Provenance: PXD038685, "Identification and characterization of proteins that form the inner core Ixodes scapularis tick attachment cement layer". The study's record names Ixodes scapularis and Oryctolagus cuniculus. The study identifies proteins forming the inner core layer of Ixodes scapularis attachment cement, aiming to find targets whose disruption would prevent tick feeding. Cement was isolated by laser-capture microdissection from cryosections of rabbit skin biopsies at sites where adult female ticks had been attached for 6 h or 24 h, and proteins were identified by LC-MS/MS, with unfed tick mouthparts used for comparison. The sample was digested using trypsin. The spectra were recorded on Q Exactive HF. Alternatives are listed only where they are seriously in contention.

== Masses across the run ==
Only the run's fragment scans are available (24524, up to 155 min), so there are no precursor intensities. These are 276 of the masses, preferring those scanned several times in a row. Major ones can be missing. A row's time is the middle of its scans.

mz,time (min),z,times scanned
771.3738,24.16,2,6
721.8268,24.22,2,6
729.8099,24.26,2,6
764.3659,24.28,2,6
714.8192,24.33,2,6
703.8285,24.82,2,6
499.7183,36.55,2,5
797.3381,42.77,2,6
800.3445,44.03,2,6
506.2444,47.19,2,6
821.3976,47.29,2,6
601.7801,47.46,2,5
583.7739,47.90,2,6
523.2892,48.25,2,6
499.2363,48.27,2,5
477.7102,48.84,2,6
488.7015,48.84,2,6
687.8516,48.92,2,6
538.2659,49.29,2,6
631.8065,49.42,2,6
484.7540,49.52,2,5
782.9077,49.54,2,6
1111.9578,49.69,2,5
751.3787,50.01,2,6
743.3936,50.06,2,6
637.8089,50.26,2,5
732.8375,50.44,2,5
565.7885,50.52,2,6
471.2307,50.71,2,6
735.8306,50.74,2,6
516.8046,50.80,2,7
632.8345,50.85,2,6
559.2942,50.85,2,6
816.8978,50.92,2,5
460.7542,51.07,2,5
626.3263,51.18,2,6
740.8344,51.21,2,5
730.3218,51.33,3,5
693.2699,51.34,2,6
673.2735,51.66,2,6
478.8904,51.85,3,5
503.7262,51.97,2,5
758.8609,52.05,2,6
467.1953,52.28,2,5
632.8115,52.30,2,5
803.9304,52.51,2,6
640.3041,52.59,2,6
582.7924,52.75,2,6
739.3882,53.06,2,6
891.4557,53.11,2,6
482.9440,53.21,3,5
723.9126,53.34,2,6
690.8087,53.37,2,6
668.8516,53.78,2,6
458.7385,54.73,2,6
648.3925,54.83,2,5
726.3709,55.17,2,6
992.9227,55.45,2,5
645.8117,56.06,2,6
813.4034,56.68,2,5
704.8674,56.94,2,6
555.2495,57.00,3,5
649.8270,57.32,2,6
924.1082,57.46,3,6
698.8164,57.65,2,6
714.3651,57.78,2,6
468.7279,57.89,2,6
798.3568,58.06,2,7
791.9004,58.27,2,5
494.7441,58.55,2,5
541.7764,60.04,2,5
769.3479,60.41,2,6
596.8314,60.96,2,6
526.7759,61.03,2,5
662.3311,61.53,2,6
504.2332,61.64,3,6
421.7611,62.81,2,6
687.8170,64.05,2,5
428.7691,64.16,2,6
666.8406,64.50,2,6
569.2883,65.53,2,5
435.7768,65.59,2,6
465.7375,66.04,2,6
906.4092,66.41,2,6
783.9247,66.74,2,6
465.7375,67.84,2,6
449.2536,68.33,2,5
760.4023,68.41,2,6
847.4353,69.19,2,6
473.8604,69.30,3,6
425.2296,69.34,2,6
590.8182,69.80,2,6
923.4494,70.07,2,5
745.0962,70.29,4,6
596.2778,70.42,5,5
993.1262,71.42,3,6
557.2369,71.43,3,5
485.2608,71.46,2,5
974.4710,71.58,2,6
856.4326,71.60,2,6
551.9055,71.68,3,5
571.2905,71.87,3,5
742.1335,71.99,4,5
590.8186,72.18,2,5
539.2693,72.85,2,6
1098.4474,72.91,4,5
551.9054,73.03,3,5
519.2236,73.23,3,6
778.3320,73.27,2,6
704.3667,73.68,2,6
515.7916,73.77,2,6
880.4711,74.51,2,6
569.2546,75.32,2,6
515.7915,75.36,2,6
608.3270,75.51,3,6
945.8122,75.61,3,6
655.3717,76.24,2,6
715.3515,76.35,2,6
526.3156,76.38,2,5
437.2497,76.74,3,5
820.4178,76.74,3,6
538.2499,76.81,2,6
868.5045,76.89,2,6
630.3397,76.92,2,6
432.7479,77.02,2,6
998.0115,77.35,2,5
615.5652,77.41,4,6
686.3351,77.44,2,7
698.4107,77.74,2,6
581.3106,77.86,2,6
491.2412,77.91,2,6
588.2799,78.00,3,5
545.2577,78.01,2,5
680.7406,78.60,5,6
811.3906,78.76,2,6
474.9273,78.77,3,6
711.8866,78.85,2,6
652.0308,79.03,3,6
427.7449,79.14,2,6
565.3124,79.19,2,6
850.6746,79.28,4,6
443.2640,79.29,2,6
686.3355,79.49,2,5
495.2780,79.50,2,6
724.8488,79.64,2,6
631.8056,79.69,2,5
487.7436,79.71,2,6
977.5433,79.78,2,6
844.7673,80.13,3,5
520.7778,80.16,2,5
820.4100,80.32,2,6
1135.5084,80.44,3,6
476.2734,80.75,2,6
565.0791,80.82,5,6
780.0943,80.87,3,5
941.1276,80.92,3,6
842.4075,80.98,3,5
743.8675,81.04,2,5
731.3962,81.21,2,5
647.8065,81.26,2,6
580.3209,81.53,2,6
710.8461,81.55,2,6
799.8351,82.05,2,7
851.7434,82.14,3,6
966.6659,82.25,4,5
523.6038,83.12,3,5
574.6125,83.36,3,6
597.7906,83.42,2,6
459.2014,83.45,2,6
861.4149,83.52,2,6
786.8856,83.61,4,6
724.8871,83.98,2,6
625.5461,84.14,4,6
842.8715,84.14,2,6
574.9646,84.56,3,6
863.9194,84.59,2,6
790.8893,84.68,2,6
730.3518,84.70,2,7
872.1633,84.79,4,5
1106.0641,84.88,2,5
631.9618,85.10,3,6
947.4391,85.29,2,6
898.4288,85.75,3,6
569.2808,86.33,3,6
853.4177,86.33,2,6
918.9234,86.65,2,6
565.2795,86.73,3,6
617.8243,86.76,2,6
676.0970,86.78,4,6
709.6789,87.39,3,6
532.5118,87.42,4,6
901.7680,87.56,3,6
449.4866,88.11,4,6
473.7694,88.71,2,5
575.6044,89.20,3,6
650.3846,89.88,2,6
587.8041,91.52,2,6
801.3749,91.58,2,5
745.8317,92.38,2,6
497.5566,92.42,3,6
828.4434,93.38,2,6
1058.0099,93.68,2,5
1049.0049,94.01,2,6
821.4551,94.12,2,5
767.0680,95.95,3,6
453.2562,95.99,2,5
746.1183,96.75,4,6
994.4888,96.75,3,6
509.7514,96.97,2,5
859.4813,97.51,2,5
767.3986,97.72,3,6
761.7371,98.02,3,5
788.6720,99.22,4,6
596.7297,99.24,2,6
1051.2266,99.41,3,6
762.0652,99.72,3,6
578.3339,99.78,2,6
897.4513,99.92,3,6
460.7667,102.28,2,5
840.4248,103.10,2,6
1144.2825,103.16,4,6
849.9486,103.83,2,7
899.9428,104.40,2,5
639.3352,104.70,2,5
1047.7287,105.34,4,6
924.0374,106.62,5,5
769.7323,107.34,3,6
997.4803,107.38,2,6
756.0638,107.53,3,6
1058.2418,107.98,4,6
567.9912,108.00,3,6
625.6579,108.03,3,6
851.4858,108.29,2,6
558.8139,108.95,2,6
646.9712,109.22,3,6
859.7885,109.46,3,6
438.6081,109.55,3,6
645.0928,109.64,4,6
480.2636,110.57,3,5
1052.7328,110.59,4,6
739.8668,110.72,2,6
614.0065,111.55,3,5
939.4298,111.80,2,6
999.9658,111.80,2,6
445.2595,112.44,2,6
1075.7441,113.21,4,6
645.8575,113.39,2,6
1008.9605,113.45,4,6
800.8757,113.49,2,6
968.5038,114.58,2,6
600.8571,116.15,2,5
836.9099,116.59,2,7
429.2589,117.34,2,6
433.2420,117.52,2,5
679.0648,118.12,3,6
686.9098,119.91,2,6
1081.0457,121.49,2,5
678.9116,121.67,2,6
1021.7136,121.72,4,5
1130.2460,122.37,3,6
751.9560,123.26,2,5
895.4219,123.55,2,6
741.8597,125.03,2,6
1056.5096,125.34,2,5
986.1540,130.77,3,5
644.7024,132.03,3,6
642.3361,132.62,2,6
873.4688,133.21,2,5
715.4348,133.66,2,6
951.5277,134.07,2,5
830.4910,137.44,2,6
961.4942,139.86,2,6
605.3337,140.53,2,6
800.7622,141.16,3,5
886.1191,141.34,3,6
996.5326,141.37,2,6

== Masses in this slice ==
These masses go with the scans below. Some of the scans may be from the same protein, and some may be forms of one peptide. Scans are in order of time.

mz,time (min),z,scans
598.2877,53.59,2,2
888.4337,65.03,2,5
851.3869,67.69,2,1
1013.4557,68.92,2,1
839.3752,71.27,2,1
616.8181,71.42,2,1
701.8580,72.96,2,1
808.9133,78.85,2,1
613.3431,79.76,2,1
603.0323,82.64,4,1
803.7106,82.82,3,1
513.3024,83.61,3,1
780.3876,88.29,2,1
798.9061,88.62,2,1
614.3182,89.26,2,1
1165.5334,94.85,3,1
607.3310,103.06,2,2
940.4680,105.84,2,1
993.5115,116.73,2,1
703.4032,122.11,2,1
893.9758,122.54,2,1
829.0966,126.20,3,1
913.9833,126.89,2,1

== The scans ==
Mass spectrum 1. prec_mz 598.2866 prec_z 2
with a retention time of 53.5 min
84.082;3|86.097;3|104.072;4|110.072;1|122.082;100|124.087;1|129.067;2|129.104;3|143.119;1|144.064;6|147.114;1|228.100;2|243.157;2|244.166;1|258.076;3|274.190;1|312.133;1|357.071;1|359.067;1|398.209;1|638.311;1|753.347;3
Best candidate: AGGSGIDESQFK
Confidence in the match: high
From: cAMP proteinrating peptide, putative (IscW_ISCW022131, B7QDF4)
Annotation: {"147.114": "y1 +K", "638.311": "y5", "753.347": "y6 +D", "129.067": "b2 +AG", "129.104": "y1-H2O", "312.133": "b5-H2O", "84.082": "immonium K-NH3", "86.097": "immonium L/I"}

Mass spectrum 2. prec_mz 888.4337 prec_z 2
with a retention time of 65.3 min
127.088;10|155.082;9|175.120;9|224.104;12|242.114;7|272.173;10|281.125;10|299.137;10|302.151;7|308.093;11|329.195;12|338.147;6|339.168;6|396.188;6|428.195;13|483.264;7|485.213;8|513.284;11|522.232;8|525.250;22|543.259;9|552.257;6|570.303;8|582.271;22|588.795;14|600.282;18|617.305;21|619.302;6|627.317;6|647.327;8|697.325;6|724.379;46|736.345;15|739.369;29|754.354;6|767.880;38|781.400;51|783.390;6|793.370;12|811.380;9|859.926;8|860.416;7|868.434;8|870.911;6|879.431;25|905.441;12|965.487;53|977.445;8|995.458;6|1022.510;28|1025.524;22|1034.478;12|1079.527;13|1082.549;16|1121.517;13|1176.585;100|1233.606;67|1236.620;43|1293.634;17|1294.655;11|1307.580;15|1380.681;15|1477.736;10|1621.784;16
Best candidate: ALGNLGESEGSEETLNR
Confidence in the match: high
From: a variant or close relative of Uncharacterized protein (IscW_ISCW009032, B7Q381)
Annotation: {"175.120": "y1 +R", "905.441": "y8", "1034.478": "y9 +E", "1121.517": "y10 +S", "1307.580": "y12 +GE", "552.257": "y10-H2O(2+)", "339.168": "b4-NH3", "879.431": "p-H2O(2+)"}

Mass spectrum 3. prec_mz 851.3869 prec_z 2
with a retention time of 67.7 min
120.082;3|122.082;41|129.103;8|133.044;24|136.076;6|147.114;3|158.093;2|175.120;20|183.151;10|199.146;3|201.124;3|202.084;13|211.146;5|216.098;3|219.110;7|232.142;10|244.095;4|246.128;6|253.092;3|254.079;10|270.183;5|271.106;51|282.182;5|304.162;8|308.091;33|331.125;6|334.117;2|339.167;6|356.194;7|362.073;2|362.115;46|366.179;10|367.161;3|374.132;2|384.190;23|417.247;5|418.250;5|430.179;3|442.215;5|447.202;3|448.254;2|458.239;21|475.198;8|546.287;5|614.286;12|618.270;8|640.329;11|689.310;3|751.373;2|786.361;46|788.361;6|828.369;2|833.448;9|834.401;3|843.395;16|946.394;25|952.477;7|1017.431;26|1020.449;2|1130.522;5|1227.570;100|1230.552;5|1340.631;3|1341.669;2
Best candidate: SNC[Carbamidomethyl]LPIAC[Carbamidomethyl]PAC[Carbamidomethyl]PEGR
Confidence in the match: very high
From: Hemolectin, putative (IscW_ISCW001097, B7P6X9)
Annotation: {"175.120": "y1 +R", "232.142": "y2 +G", "458.239": "y4 +PE", "618.270": "y5 +C[Carbamidomethyl]", "689.310": "y6 +A", "786.361": "y7 +P", "946.394": "y8 +C[Carbamidomethyl]", "1017.431": "y9 +A", "1130.522": "y10 +I", "1227.570": "y11 +P", "614.286": "y11(2+)", "202.084": "b2 +SN", "362.115": "b3 +C[Carbamidomethyl]", "475.198": "b4 +L", "158.093": "y1-NH3", "334.117": "a3", "183.151": "internal LP-CO", "211.146": "internal LP", "282.182": "internal PIA", "442.215": "internal PIAC[Carbamidomethyl]", "133.044": "immonium C(cam)"}

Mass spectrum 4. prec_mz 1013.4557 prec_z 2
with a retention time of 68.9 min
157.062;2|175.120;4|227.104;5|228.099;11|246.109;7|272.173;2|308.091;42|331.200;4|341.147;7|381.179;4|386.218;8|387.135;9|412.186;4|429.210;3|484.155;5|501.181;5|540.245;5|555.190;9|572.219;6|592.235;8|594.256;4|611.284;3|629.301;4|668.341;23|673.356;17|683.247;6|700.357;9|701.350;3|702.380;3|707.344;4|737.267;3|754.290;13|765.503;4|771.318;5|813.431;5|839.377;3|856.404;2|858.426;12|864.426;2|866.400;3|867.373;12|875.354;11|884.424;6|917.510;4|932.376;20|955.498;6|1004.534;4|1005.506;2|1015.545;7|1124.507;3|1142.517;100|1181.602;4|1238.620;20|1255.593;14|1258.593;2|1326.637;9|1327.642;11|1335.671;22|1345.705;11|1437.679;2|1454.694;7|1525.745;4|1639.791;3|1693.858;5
Best candidate: C[Carbamidomethyl]PENAQALPLGPGEC[Carbamidomethyl]C[Carbamidomethyl]PR
Confidence in the match: very high
From: Hemolectin, putative (IscW_ISCW001097, B7P6X9)
Annotation: {"175.120": "y1 +R", "272.173": "y2 +P", "592.235": "y4 +C[Carbamidomethyl]C[Carbamidomethyl]", "875.354": "y7 +PGE", "932.376": "y8 +G", "1142.517": "y10 +PL", "1255.593": "y11 +L", "1326.637": "y12 +A", "1454.694": "y13 +Q", "1525.745": "y14 +A", "1639.791": "y15 +N", "387.135": "b3 +C[Carbamidomethyl]PE", "501.181": "b4 +N", "572.219": "b5 +A", "771.318": "b7 +QA", "1124.507": "y10-H2O", "1437.679": "y13-NH3", "484.155": "b4-NH3", "555.190": "b5-NH3", "683.247": "b6-NH3", "754.290": "b7-NH3", "866.400": "b8-H2O", "867.373": "b8-NH3", "227.104": "internal PE", "341.147": "internal PEN", "412.186": "internal PENA", "540.245": "internal PENAQ", "611.284": "internal PENAQA", "1327.642": "y12 iso1"}

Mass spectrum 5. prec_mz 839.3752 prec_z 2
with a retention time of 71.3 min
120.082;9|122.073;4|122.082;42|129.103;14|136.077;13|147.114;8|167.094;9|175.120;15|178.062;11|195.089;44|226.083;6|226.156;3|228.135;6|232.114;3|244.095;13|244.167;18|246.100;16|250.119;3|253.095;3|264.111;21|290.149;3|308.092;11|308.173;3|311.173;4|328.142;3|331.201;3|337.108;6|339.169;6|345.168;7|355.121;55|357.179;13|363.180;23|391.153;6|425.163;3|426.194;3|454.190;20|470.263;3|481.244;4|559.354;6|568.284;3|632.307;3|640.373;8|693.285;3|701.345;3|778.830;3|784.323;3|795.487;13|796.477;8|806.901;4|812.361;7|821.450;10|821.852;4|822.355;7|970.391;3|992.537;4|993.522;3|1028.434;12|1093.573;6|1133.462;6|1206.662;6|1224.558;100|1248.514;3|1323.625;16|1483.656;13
Best candidate: GHC[Carbamidomethyl]VPVSEC[Carbamidomethyl]GC[Carbamidomethyl]LFR
Confidence in the match: high
From: Hemolectin, putative (IscW_ISCW001097, B7P6X9)
Annotation: {"175.120": "y1 +R", "812.361": "y6", "1028.434": "y8 +SE", "1224.558": "y10 +PV", "1323.625": "y11 +V", "1483.656": "y12 +C[Carbamidomethyl]", "195.089": "b2 +GH", "355.121": "b3 +C[Carbamidomethyl]", "454.190": "b4 +V", "337.108": "b3-H2O", "632.307": "b6-H2O", "167.094": "a2", "426.194": "a4", "120.082": "immonium F"}
Looks chimeric with: ENIILTSQHPDALPK, charge 2, m/z 838.46; its peaks: y1 147.114, b2 244.095, y2 244.167, b3 357.179, b4 470.263, y6 640.373, y10 1093.573, y11 1206.662

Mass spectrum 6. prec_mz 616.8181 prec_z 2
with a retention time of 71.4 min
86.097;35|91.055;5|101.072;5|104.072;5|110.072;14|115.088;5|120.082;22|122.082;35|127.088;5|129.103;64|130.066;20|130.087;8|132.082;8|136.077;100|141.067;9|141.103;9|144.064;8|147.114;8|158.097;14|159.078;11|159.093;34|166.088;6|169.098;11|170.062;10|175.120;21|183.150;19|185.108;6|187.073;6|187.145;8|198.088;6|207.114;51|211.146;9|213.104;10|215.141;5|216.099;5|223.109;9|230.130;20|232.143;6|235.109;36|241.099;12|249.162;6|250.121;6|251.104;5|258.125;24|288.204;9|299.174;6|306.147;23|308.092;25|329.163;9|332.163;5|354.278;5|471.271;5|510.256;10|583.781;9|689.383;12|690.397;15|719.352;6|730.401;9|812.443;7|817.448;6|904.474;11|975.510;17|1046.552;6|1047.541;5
Best candidate: WAASQC[Carbamidomethyl]QILR
Confidence in the match: very high
From: Hemolectin, putative (IscW_ISCW001097, B7P6X9)
Annotation: {"175.120": "y1 +R", "288.204": "y2 +L", "689.383": "y5 +C[Carbamidomethyl]QI", "817.448": "y6 +Q", "904.474": "y7 +S", "975.510": "y8 +A", "1046.552": "y9 +A", "258.125": "b2 +WA", "329.163": "b3 +A", "230.130": "a2", "86.097": "immonium L/I", "101.072": "immonium Q", "159.093": "immonium W"}

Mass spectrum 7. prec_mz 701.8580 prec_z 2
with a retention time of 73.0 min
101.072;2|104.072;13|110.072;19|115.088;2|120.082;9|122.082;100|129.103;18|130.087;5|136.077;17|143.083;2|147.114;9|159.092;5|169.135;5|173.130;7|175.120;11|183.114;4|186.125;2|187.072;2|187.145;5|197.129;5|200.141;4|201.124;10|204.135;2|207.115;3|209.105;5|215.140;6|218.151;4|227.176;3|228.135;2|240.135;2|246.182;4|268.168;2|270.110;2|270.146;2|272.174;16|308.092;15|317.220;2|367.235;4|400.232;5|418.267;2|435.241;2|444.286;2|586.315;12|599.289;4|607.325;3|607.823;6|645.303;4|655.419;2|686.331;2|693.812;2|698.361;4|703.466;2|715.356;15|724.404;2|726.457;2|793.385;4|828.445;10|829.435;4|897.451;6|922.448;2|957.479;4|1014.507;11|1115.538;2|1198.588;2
Best candidate: ISSTGEIEWQPR
Confidence in the match: very high
From: Uncharacterized protein (IscW_ISCW009032, B7Q381)
Annotation: {"175.120": "y1 +R", "272.174": "y2 +P", "400.232": "y3 +Q", "586.315": "y4 +W", "715.356": "y5 +E", "828.445": "y6 +I", "957.479": "y7 +E", "1014.507": "y8 +G", "201.124": "b2 +IS", "183.114": "b2-H2O", "270.146": "b3-H2O", "173.130": "a2", "101.072": "immonium Q", "159.092": "immonium W"}

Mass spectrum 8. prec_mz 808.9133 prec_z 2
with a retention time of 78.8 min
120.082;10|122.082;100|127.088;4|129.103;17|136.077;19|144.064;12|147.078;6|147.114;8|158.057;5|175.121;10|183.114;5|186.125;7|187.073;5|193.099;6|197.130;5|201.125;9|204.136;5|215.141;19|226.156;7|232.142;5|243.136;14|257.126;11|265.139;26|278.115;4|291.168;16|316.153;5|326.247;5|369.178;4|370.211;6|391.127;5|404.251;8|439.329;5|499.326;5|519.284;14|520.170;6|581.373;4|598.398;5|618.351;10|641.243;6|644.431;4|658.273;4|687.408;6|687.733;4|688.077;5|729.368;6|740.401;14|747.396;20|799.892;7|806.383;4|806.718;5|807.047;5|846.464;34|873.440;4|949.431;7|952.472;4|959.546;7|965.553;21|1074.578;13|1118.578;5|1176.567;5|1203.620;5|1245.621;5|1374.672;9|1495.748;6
Best candidate: LEGNEDIVEVDISGK
Confidence in the match: very high
From: Uncharacterized protein (IscW_ISCW009032, B7Q381)
Annotation: {"147.114": "y1 +K", "204.136": "y2 +G", "291.168": "y3 +S", "404.251": "y4 +I", "519.284": "y5 +D", "618.351": "y6 +V", "747.396": "y7 +E", "846.464": "y8 +V", "959.546": "y9 +I", "1074.578": "y10 +D", "1203.620": "y11 +E", "243.136": "b2 +LE", "658.273": "b6", "129.103": "y1-H2O", "186.125": "y2-H2O", "641.243": "b6-NH3", "215.141": "a2", "316.153": "internal DIS"}

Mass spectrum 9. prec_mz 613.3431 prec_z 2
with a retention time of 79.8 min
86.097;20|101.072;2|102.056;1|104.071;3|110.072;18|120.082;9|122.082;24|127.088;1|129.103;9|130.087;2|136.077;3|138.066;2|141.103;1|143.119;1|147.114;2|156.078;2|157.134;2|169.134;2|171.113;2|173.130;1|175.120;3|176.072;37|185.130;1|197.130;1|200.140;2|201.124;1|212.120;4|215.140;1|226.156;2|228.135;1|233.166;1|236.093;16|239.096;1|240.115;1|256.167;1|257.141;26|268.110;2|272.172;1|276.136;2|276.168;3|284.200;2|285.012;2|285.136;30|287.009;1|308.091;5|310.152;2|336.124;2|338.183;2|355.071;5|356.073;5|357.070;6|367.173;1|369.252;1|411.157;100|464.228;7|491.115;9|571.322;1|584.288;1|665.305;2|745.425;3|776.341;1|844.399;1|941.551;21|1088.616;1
Best candidate: HFPVGGILETR
Confidence in the match: very high
From: Hemolectin, putative (IscW_ISCW001097, B7P6X9)
Annotation: {"175.120": "y1 +R", "276.168": "y2 +T", "745.425": "y7", "941.551": "y9 +PV", "1088.616": "y10 +F", "285.136": "b2 +HF", "257.141": "a2", "228.135": "internal GGI", "86.097": "immonium L/I", "102.056": "immonium E", "110.072": "immonium H", "120.082": "immonium F"}
Looks chimeric with: LGLFQSNPGPGH, charge 2, m/z 612.32; its peaks: y1 156.078, b2 171.113, b3 284.200, y3 310.152, y4 367.173, y5 464.228, y7 665.305

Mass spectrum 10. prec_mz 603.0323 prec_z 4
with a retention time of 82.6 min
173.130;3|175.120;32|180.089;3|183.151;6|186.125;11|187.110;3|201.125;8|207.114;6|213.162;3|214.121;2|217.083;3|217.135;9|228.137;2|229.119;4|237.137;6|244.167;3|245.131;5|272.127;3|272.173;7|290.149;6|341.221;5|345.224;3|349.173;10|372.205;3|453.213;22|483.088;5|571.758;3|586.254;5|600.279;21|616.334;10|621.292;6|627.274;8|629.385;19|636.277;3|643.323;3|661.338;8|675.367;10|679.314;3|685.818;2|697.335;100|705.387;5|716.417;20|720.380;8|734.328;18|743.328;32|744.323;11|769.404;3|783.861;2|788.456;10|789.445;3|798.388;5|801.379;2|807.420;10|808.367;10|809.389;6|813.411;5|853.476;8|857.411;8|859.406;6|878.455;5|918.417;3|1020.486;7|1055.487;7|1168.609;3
Best candidate: EDLFRPC[Carbamidomethyl]HSEVDVQPFYDR
Confidence in the match: very high
From: Hemolectin, putative (IscW_ISCW001097, B7P6X9)
Annotation: {"175.120": "y1 +R", "290.149": "y2 +D", "453.213": "y3 +Y", "600.279": "y4 +F", "697.335": "y5 +P", "349.173": "y5(2+)", "661.338": "b5", "918.417": "b7 +PC[Carbamidomethyl]", "1055.487": "b8 +H", "571.758": "b9(2+) +S", "636.277": "b10(2+) +E", "685.818": "b11(2+) +V", "743.328": "b12(2+) +D", "679.314": "y5-H2O", "808.367": "y6-NH3", "643.323": "b5-H2O", "627.274": "b10-H2O(2+)", "734.328": "b12-H2O(2+)", "783.861": "b13-H2O(2+)", "217.083": "a2", "201.125": "internal DL-CO", "217.135": "internal PF-CO", "228.137": "internal VQ", "229.119": "internal DL", "245.131": "internal PF"}

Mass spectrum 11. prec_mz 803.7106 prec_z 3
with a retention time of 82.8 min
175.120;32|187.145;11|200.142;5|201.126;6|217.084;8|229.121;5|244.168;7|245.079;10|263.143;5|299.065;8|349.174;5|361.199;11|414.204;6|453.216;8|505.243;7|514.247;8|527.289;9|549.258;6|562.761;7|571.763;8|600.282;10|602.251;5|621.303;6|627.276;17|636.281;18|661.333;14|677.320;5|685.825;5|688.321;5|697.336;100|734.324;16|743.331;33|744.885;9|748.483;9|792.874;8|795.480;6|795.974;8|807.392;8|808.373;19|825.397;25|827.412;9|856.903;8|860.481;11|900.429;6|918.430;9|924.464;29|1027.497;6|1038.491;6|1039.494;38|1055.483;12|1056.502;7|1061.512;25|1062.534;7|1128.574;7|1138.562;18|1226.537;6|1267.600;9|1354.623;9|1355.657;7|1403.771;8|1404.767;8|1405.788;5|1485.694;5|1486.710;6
Same neutral mass as scan 10, in a different charge state and at about the same time. Shared peaks include scan 10's b10(2+), b11(2+), b12(2+), y1, y3, y4, y5 and y5(2+).
Best candidate: EDLFRPC[Carbamidomethyl]HSEVDVQPFYDR
Confidence in the match: very high
From: Hemolectin, putative (IscW_ISCW001097, B7P6X9)
Annotation: {"175.120": "y1 +R", "453.216": "y3 +YD", "600.282": "y4 +F", "697.336": "y5 +P", "349.174": "y5(2+)", "825.397": "y6 +Q", "924.464": "y7 +V", "1039.494": "y8 +D", "1138.562": "y9 +V", "1267.600": "y10 +E", "1354.623": "y11 +S", "245.079": "b2 +ED", "661.333": "b5 +LFR", "918.430": "b7 +PC[Carbamidomethyl]", "1055.483": "b8 +H", "571.763": "b9(2+) +S", "636.281": "b10(2+) +E", "685.825": "b11(2+) +V", "743.331": "b12(2+) +D", "792.874": "b13(2+) +V", "856.903": "b14(2+) +Q", "807.392": "y6-H2O", "808.373": "y6-NH3", "562.761": "b9-H2O(2+)", "627.276": "b10-H2O(2+)", "734.324": "b12-H2O(2+)", "217.084": "a2", "201.126": "internal DL-CO", "229.121": "internal DL"}

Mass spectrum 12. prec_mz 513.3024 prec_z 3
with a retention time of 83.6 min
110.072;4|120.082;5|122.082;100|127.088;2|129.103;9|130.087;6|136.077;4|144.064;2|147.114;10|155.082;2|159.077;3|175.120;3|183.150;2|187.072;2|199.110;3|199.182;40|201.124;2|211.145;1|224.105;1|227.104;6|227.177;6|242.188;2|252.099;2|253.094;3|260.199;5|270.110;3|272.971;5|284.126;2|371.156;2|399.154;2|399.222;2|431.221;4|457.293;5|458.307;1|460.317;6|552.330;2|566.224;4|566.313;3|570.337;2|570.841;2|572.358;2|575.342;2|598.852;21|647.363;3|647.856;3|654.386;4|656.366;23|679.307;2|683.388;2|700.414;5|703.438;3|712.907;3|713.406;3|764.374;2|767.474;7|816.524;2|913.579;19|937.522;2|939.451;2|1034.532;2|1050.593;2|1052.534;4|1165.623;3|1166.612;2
Best candidate: LIDGPEPLKDSLLK
Confidence in the match: very high
From: Hemolectin, putative (IscW_ISCW001097, B7P6X9)
Annotation: {"147.114": "y1 +K", "260.199": "y2 +L", "460.317": "y4 +SL", "575.342": "y5 +D", "703.438": "y6 +K", "816.524": "y7 +L", "913.579": "y8 +P", "457.293": "y8(2+)", "570.337": "y10(2+) +PE", "598.852": "y11(2+) +G", "656.366": "y12(2+) +D", "712.907": "y13(2+) +I", "227.177": "b2 +LI", "399.222": "b4 +DG", "1165.623": "b11", "129.103": "y1-H2O", "130.087": "y1-NH3", "242.188": "y2-H2O", "647.363": "y12-H2O(2+)", "647.856": "y12-NH3(2+)", "199.182": "a2", "127.088": "internal GP-CO", "155.082": "internal GP", "183.150": "internal PL-CO", "199.110": "internal PE-CO", "201.124": "internal SL", "211.145": "internal PL", "227.104": "internal PE", "270.110": "internal DGP", "284.126": "internal GPE", "399.154": "internal DGPE", "654.386": "internal PLKDSL", "570.841": "y10(2+) iso1", "713.406": "y13(2+) iso1"}

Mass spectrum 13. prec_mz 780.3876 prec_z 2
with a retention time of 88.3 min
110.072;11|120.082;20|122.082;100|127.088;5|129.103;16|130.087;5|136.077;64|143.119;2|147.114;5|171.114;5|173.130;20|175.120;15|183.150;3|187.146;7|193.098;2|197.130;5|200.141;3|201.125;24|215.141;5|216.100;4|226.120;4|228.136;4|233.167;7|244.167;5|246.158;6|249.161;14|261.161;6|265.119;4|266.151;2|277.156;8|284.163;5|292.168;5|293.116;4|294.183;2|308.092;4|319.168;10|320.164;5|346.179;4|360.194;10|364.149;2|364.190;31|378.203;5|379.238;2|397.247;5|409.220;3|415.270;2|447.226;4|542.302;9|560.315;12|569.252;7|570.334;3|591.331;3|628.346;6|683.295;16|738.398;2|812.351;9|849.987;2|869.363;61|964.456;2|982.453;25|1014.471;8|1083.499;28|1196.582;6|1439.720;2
Best candidate: SLYLTLGENC[Carbamidomethyl]YAR
Confidence in the match: very high
From: Uncharacterized protein (IscW_ISCW009032, B7Q381)
Annotation: {"175.120": "y1 +R", "246.158": "y2 +A", "409.220": "y3 +Y", "569.252": "y4 +C[Carbamidomethyl]", "683.295": "y5 +N", "812.351": "y6 +E", "869.363": "y7 +G", "982.453": "y8 +L", "1083.499": "y9 +T", "1196.582": "y10 +L", "201.125": "b2 +SL", "364.190": "b3 +Y", "346.179": "b3-H2O", "560.315": "b5-H2O", "173.130": "a2", "143.119": "internal LG-CO", "171.114": "internal LG", "187.146": "internal LT-CO", "197.130": "internal LT-H2O", "215.141": "internal LT", "249.161": "internal LY-CO", "277.156": "internal LY", "360.194": "internal YLT-H2O", "378.203": "internal YLT", "136.077": "immonium Y"}

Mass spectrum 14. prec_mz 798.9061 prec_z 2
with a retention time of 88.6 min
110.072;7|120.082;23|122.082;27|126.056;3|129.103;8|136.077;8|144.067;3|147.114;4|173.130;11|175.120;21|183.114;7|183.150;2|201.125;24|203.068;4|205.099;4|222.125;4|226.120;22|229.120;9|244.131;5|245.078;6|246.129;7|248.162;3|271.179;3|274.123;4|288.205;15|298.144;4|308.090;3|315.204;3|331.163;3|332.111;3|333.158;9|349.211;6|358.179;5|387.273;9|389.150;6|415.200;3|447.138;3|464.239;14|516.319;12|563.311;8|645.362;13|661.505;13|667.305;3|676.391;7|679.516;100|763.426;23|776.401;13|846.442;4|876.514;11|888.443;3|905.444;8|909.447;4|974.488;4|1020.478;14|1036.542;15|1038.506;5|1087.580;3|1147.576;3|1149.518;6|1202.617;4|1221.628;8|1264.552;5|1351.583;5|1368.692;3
Best candidate: EVFGQC[Carbamidomethyl]LSLVDTTK
Confidence in the match: very high
From: Hemolectin, putative (IscW_ISCW001097, B7P6X9)
Annotation: {"147.114": "y1 +K", "248.162": "y2 +T", "349.211": "y3 +T", "464.239": "y4 +D", "563.311": "y5 +V", "676.391": "y6 +L", "763.426": "y7 +S", "876.514": "y8 +L", "1036.542": "y9 +C[Carbamidomethyl]", "1221.628": "y11 +GQ", "1368.692": "y12 +F", "229.120": "b2 +EV", "129.103": "y1-H2O", "1147.576": "y10-NH3", "358.179": "b3-H2O", "415.200": "b4-H2O", "201.125": "a2", "333.158": "internal FGQ", "120.082": "immonium F"}

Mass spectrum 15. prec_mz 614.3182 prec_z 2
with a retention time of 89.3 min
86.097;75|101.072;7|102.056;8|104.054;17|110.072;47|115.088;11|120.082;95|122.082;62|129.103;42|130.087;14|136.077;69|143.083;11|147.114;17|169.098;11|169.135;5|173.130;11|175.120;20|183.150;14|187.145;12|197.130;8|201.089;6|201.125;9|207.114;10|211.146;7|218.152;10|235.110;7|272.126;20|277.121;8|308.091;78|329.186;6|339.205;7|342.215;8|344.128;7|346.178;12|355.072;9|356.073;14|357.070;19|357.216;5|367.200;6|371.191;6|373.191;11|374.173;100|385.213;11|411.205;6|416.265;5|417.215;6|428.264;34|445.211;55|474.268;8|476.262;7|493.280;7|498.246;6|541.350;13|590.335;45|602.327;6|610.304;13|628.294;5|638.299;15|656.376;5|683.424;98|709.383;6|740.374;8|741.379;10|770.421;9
Best candidate: [Gln->pyro-Glu]-QLFEHPFQAK
Confidence in the match: high
From: Hemolectin, putative (IscW_ISCW001097, B7P6X9)
Annotation: {"147.114": "y1 +K", "218.152": "y2 +A", "493.280": "y4 +FQ", "590.335": "y5 +P", "638.299": "b5", "129.103": "y1-H2O", "130.087": "y1-NH3", "201.125": "y2-NH3", "329.186": "y3-NH3", "207.114": "b2-H2O", "197.130": "a2", "610.304": "a5", "373.191": "internal PFQ", "86.097": "immonium L/I", "101.072": "immonium Q", "102.056": "immonium E", "110.072": "immonium H", "120.082": "immonium F"}

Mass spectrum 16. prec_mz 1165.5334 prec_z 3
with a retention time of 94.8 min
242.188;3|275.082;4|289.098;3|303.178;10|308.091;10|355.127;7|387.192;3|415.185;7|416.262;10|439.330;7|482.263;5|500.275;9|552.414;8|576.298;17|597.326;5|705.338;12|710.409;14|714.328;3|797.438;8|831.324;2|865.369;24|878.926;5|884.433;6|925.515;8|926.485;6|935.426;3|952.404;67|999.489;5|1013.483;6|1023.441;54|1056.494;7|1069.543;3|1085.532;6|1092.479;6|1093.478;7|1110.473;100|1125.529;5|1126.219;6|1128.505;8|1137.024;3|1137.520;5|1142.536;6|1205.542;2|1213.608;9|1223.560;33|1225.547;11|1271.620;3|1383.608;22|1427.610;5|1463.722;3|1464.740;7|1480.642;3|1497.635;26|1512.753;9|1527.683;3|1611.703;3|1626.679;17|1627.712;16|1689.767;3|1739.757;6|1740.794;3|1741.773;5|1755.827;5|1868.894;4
Best candidate: LKEEPLSQC[Carbamidomethyl]QGIEDQLENC[Carbamidomethyl]LSASC[Carbamidomethyl]EC[Carbamidomethyl]LQR
Confidence in the match: very high
From: Hemolectin, putative (IscW_ISCW001097, B7P6X9)
Annotation: {"303.178": "y2 +QR", "416.262": "y3 +L", "576.298": "y4 +C[Carbamidomethyl]", "705.338": "y5 +E", "865.369": "y6 +C[Carbamidomethyl]", "952.404": "y7 +S", "1023.441": "y8 +A", "1110.473": "y9 +S", "1223.560": "y10 +L", "1383.608": "y11 +C[Carbamidomethyl]", "1497.635": "y12 +N", "1626.679": "y13 +E", "1739.757": "y14 +L", "1205.542": "y20(2+)", "242.188": "b2 +LK", "500.275": "b4 +EE", "597.326": "b5 +P", "710.409": "b6 +L", "797.438": "b7 +S", "925.515": "b8 +Q", "1085.532": "b9 +C[Carbamidomethyl]", "1213.608": "b10 +Q", "1512.753": "b13 +GIE", "1755.827": "b15 +DQ", "1868.894": "b16 +L", "999.489": "b17(2+) +E", "1056.494": "b18(2+) +N", "1092.479": "y9-H2O", "482.263": "b4-H2O", "275.082": "internal NC[Carbamidomethyl]", "289.098": "internal QC[Carbamidomethyl]", "387.192": "internal KEE", "415.185": "internal GIED", "714.328": "internal PLSQC[Carbamidomethyl]Q", "1093.478": "y9-H2O iso1"}

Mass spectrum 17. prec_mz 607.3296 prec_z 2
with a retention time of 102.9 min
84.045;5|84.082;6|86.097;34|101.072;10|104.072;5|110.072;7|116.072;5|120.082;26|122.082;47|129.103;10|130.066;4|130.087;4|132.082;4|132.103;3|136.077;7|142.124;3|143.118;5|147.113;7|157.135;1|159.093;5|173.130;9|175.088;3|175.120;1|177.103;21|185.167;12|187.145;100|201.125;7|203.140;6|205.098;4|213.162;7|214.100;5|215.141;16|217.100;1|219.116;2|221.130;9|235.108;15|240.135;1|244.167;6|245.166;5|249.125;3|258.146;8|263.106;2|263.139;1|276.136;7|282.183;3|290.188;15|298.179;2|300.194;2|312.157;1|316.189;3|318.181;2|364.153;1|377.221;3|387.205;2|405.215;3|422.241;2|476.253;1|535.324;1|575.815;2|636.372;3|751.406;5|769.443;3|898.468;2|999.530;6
Best candidate: TITFDTLFQK
Confidence in the match: very high
From: Uncharacterized protein (IscW_ISCW009032, B7Q381)
Annotation: {"147.113": "y1 +K", "422.241": "y3 +FQ", "535.324": "y4 +L", "636.372": "y5 +T", "751.406": "y6 +D", "898.468": "y7 +F", "999.530": "y8 +T", "215.141": "b2 +TI", "316.189": "b3 +T", "129.103": "y1-H2O", "130.087": "y1-NH3", "258.146": "y2-NH3", "405.215": "y3-NH3", "298.179": "b3-H2O", "187.145": "a2", "221.130": "internal TF-CO", "235.108": "internal FD-CO", "249.125": "internal TF", "263.106": "internal FD", "276.136": "internal FQ", "364.153": "internal TFD", "84.045": "immonium Q-NH3", "84.082": "immonium K-NH3", "86.097": "immonium L/I", "101.072": "immonium Q", "120.082": "immonium F"}

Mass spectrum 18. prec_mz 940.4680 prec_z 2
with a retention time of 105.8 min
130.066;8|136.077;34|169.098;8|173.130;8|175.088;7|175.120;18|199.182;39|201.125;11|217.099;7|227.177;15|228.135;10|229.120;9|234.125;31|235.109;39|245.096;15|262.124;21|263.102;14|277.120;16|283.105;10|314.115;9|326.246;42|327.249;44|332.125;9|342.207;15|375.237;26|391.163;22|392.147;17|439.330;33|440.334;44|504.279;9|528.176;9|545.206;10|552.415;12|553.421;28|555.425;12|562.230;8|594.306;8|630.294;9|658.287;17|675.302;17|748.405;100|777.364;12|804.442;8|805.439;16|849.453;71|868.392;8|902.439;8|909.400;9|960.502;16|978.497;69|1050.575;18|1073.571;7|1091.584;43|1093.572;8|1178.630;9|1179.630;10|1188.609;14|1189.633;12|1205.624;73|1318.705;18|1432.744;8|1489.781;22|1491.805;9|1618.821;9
Best candidate: NFEGNLNLETPFESLR
Confidence in the match: very high
From: Uncharacterized protein (IscW_ISCW009032, B7Q381)
Annotation: {"175.120": "y1 +R", "375.237": "y3 +SL", "504.279": "y4 +E", "748.405": "y6 +PF", "849.453": "y7 +T", "978.497": "y8 +E", "1091.584": "y9 +L", "1205.624": "y10 +N", "1318.705": "y11 +L", "1432.744": "y12 +N", "1489.781": "y13 +G", "1618.821": "y14 +E", "262.124": "b2 +NF", "391.163": "b3 +E", "562.230": "b5 +GN", "675.302": "b6 +L", "902.439": "b8 +NL", "1073.571": "y9-H2O", "1188.609": "y10-NH3", "594.306": "y10-H2O(2+)", "245.096": "b2-NH3", "545.206": "b5-NH3", "658.287": "b6-NH3", "234.125": "a2", "173.130": "internal SL-CO", "201.125": "internal SL", "228.135": "internal NL", "277.120": "internal FE"}

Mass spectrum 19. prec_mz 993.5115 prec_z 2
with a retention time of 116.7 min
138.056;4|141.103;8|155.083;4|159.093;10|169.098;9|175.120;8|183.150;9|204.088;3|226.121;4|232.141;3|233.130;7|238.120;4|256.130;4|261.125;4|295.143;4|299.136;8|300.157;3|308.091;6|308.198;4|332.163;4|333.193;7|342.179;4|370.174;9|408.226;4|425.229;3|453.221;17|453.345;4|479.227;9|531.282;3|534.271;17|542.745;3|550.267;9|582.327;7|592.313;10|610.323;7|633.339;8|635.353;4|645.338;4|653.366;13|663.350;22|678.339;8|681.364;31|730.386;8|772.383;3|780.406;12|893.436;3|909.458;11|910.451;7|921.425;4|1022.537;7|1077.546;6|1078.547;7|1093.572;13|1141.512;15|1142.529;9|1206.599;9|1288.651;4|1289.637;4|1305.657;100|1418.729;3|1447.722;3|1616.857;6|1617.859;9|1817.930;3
Best candidate: APSGGPTLPDAIEFVNSWK
Confidence in the match: very high
From: Hemolectin, putative (IscW_ISCW001097, B7P6X9)
Annotation: {"333.193": "y2 +WK", "534.271": "y4 +NS", "633.339": "y5 +V", "780.406": "y6 +F", "909.458": "y7 +E", "1022.537": "y8 +I", "1093.572": "y9 +A", "1305.657": "y11 +PD", "1418.729": "y12 +L", "1616.857": "y14 +PT", "1817.930": "y17 +SGG", "169.098": "b2 +AP", "256.130": "b3 +S", "370.174": "b5 +GG", "681.364": "b8 +PTL", "893.436": "b10 +PD", "1077.546": "b12 +AI", "1206.599": "b13 +E", "1288.651": "y11-NH3", "238.120": "b3-H2O", "295.143": "b4-H2O", "550.267": "b7-H2O", "663.350": "b8-H2O", "141.103": "a2", "342.179": "a5", "653.366": "a8", "155.083": "internal GP", "299.136": "internal PSGG", "300.157": "internal DAI", "159.093": "immonium W", "1078.547": "b12 iso1", "1617.859": "y14 iso1"}

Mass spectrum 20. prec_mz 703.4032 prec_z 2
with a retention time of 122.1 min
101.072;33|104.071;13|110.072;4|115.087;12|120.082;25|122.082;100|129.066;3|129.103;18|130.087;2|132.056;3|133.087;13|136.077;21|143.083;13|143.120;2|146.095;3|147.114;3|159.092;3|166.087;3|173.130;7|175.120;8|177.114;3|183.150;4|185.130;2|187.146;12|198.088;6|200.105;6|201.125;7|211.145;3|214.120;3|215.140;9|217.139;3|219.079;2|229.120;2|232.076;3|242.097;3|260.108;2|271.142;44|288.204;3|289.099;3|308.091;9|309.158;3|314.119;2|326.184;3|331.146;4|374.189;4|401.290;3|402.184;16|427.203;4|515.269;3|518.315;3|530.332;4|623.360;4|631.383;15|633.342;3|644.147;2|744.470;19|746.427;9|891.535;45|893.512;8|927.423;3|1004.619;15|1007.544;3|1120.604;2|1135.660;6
Best candidate: AAQMIFITEILR
Confidence in the match: very high
From: NADH:ubiquinone oxidoreductase, NDUFS8/23 kDa subunit, putative (8035813, B7Q4K3)
Annotation: {"175.120": "y1 +R", "288.204": "y2 +L", "401.290": "y3 +I", "530.332": "y4 +E", "631.383": "y5 +T", "744.470": "y6 +I", "891.535": "y7 +F", "1004.619": "y8 +I", "1135.660": "y9 +M", "143.083": "b2 +AA", "271.142": "b3 +Q", "402.184": "b4 +M", "515.269": "b5 +I", "623.360": "y10-H2O(2+)", "115.087": "a2", "374.189": "a4", "331.146": "internal AQM", "101.072": "immonium Q", "120.082": "immonium F"}

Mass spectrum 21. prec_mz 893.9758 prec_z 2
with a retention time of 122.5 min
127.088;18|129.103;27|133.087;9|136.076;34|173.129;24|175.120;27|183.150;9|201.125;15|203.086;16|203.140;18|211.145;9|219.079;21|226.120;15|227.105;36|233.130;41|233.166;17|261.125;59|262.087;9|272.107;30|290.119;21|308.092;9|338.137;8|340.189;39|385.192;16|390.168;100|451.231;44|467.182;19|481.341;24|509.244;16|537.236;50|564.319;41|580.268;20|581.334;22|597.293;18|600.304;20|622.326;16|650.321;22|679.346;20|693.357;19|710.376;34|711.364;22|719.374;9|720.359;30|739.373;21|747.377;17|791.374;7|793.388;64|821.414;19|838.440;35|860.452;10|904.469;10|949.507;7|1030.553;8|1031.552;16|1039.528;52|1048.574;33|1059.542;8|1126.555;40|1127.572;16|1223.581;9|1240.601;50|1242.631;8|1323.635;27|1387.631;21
Best candidate: QEPELLQPLPYEFIA
Confidence in the match: high
From: Large ribosomal subunit protein eL21 (A0A4D5RPE2)
Annotation: {"203.140": "y2 +IA", "739.373": "y6", "949.507": "y8 +PL", "597.293": "b5", "710.376": "b6 +L", "838.440": "b7 +Q", "1048.574": "b9 +PL", "338.137": "b3-NH3", "467.182": "b4-NH3", "580.268": "b5-NH3", "693.357": "b6-NH3", "821.414": "b7-NH3", "1030.553": "b9-H2O", "1031.552": "b9-NH3", "340.189": "internal PEL", "390.168": "internal PYE", "537.236": "internal PYEF", "581.334": "internal PELLQ", "600.304": "internal PLPYE", "650.321": "internal PYEFI", "747.377": "internal PLPYEF", "136.076": "immonium Y"}

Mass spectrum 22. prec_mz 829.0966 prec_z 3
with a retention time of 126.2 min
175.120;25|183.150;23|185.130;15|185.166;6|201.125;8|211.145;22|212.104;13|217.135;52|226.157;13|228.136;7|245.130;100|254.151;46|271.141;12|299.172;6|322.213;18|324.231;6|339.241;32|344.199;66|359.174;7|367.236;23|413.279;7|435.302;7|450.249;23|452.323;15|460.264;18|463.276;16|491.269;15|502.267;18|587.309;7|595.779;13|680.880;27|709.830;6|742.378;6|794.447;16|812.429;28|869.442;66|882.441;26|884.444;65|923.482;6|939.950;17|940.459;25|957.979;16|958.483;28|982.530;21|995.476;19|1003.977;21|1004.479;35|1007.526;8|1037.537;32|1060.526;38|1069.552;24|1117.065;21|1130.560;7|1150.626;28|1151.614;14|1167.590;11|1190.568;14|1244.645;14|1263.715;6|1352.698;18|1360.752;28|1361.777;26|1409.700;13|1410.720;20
Best candidate: GGIPFVFPNFGPWSLGPQHGFAR
Confidence in the match: very high
From: Galactose mutarotase (A0A4D5S3D1)
Annotation: {"175.120": "y1 +R", "450.249": "y4 +GFA", "587.309": "y5 +H", "812.429": "y7 +PQ", "869.442": "y8 +G", "982.530": "y9 +L", "1069.552": "y10 +S", "1352.698": "y12 +PW", "1409.700": "y13 +G", "884.444": "y16(2+) +PNF", "957.979": "y17(2+) +F", "1007.526": "y18(2+) +V", "228.136": "b3 +GGI", "344.199": "internal PFV", "359.174": "internal FPN", "491.269": "internal PFVF", "958.483": "y17(2+) iso1"}

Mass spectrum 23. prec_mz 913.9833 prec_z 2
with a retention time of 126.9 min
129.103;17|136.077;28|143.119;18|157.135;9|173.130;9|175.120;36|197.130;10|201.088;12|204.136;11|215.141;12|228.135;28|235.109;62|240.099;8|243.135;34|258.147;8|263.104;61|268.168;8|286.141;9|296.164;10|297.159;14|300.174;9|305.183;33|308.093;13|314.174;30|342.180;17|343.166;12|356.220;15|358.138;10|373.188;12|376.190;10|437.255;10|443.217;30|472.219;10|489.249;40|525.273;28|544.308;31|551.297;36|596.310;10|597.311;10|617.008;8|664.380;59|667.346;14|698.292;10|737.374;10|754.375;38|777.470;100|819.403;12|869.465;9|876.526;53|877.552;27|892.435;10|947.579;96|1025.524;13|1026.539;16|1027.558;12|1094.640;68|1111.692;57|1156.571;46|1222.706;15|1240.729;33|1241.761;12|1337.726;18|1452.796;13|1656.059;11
Best candidate: DFLNDQFAVIINYVR
Confidence in the match: very high
From: Uncharacterized protein (IscW_ISCW009032, B7Q381)
Annotation: {"175.120": "y1 +R", "437.255": "y3 +YV", "551.297": "y4 +N", "664.380": "y5 +I", "777.470": "y6 +I", "876.526": "y7 +V", "947.579": "y8 +A", "1094.640": "y9 +F", "1222.706": "y10 +Q", "1337.726": "y11 +D", "263.104": "b2 +DF", "376.190": "b3 +L", "472.219": "b4-H2O", "235.109": "a2", "228.135": "internal LN", "343.166": "internal LND", "358.138": "internal NDQ", "136.077": "immonium Y"}
Looks chimeric with: EALELIMSAISAAGYTGK, charge 2, m/z 912.98; its peaks: b2 201.088, y2 204.136, y3 305.183, b3 314.174, b4 443.217, y5 525.273, y6 596.310, y7 667.346, y8 754.375, y12 1156.571

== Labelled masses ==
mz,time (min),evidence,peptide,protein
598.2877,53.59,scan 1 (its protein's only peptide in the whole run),AGGSGIDESQFK,"cAMP proteinrating peptide, putative (B7QDF4) (rests on one peptide)"
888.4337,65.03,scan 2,ALGNLGESEGSEETLNR,a variant or close relative of Uncharacterized protein (B7Q381)
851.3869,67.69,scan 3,SNC[Carbamidomethyl]LPIAC[Carbamidomethyl]PAC[Carbamidomethyl]PEGR,"Hemolectin, putative (B7P6X9)"
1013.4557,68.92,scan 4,C[Carbamidomethyl]PENAQALPLGPGEC[Carbamidomethyl]C[Carbamidomethyl]PR,"Hemolectin, putative (B7P6X9)"
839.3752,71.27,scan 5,GHC[Carbamidomethyl]VPVSEC[Carbamidomethyl]GC[Carbamidomethyl]LFR,"Hemolectin, putative (B7P6X9)"
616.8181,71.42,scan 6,WAASQC[Carbamidomethyl]QILR,"Hemolectin, putative (B7P6X9)"
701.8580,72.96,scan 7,ISSTGEIEWQPR,Uncharacterized protein (B7Q381)
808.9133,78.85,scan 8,LEGNEDIVEVDISGK,Uncharacterized protein (B7Q381)
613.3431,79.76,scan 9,HFPVGGILETR,"Hemolectin, putative (B7P6X9)"
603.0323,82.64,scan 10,EDLFRPC[Carbamidomethyl]HSEVDVQPFYDR,"Hemolectin, putative (B7P6X9)"
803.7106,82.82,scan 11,EDLFRPC[Carbamidomethyl]HSEVDVQPFYDR,"Hemolectin, putative (B7P6X9)"
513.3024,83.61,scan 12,LIDGPEPLKDSLLK,"Hemolectin, putative (B7P6X9)"
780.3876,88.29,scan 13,SLYLTLGENC[Carbamidomethyl]YAR,Uncharacterized protein (B7Q381)
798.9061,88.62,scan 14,EVFGQC[Carbamidomethyl]LSLVDTTK,"Hemolectin, putative (B7P6X9)"
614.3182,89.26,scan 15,[Gln->pyro-Glu]-QLFEHPFQAK,"Hemolectin, putative (B7P6X9)"
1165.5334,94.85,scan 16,LKEEPLSQC[Carbamidomethyl]QGIEDQLENC[Carbamidomethyl]LSASC[Carbamidomethyl]EC[Carbamidomethyl]LQR,"Hemolectin, putative (B7P6X9)"
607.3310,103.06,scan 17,TITFDTLFQK,Uncharacterized protein (B7Q381)
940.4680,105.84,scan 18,NFEGNLNLETPFESLR,Uncharacterized protein (B7Q381)
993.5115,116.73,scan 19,APSGGPTLPDAIEFVNSWK,"Hemolectin, putative (B7P6X9)"
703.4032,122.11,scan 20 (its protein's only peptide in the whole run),AAQMIFITEILR,"NADH:ubiquinone oxidoreductase, NDUFS8/23 kDa subunit, putative (B7Q4K3) (rests on one peptide)"
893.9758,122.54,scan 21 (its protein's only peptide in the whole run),QEPELLQPLPYEFIA,Large ribosomal subunit protein eL21 (A0A4D5RPE2) (rests on one peptide)
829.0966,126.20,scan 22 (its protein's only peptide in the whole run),GGIPFVFPNFGPWSLGPQHGFAR,Galactose mutarotase (A0A4D5S3D1) (rests on one peptide)
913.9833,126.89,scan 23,DFLNDQFAVIINYVR,Uncharacterized protein (B7Q381)

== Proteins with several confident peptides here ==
- Scans 2, 7, 8, 13, 17, 18 and 23: 7 peptides of Uncharacterized protein (IscW_ISCW009032, B7Q381) or of its close relatives.
- Scans 3, 4, 5, 6, 9, 10, 11, 12, 14, 15, 16 and 19: 11 peptides of Hemolectin, putative (IscW_ISCW001097, B7P6X9). These scans cover residues 106-119, 299-317, 341-369, 1222-1235, 1344-1353, 1606-1616, 1629-1643, 2031-2059, 2357-2370 and 2778-2795 of its 2842 residues.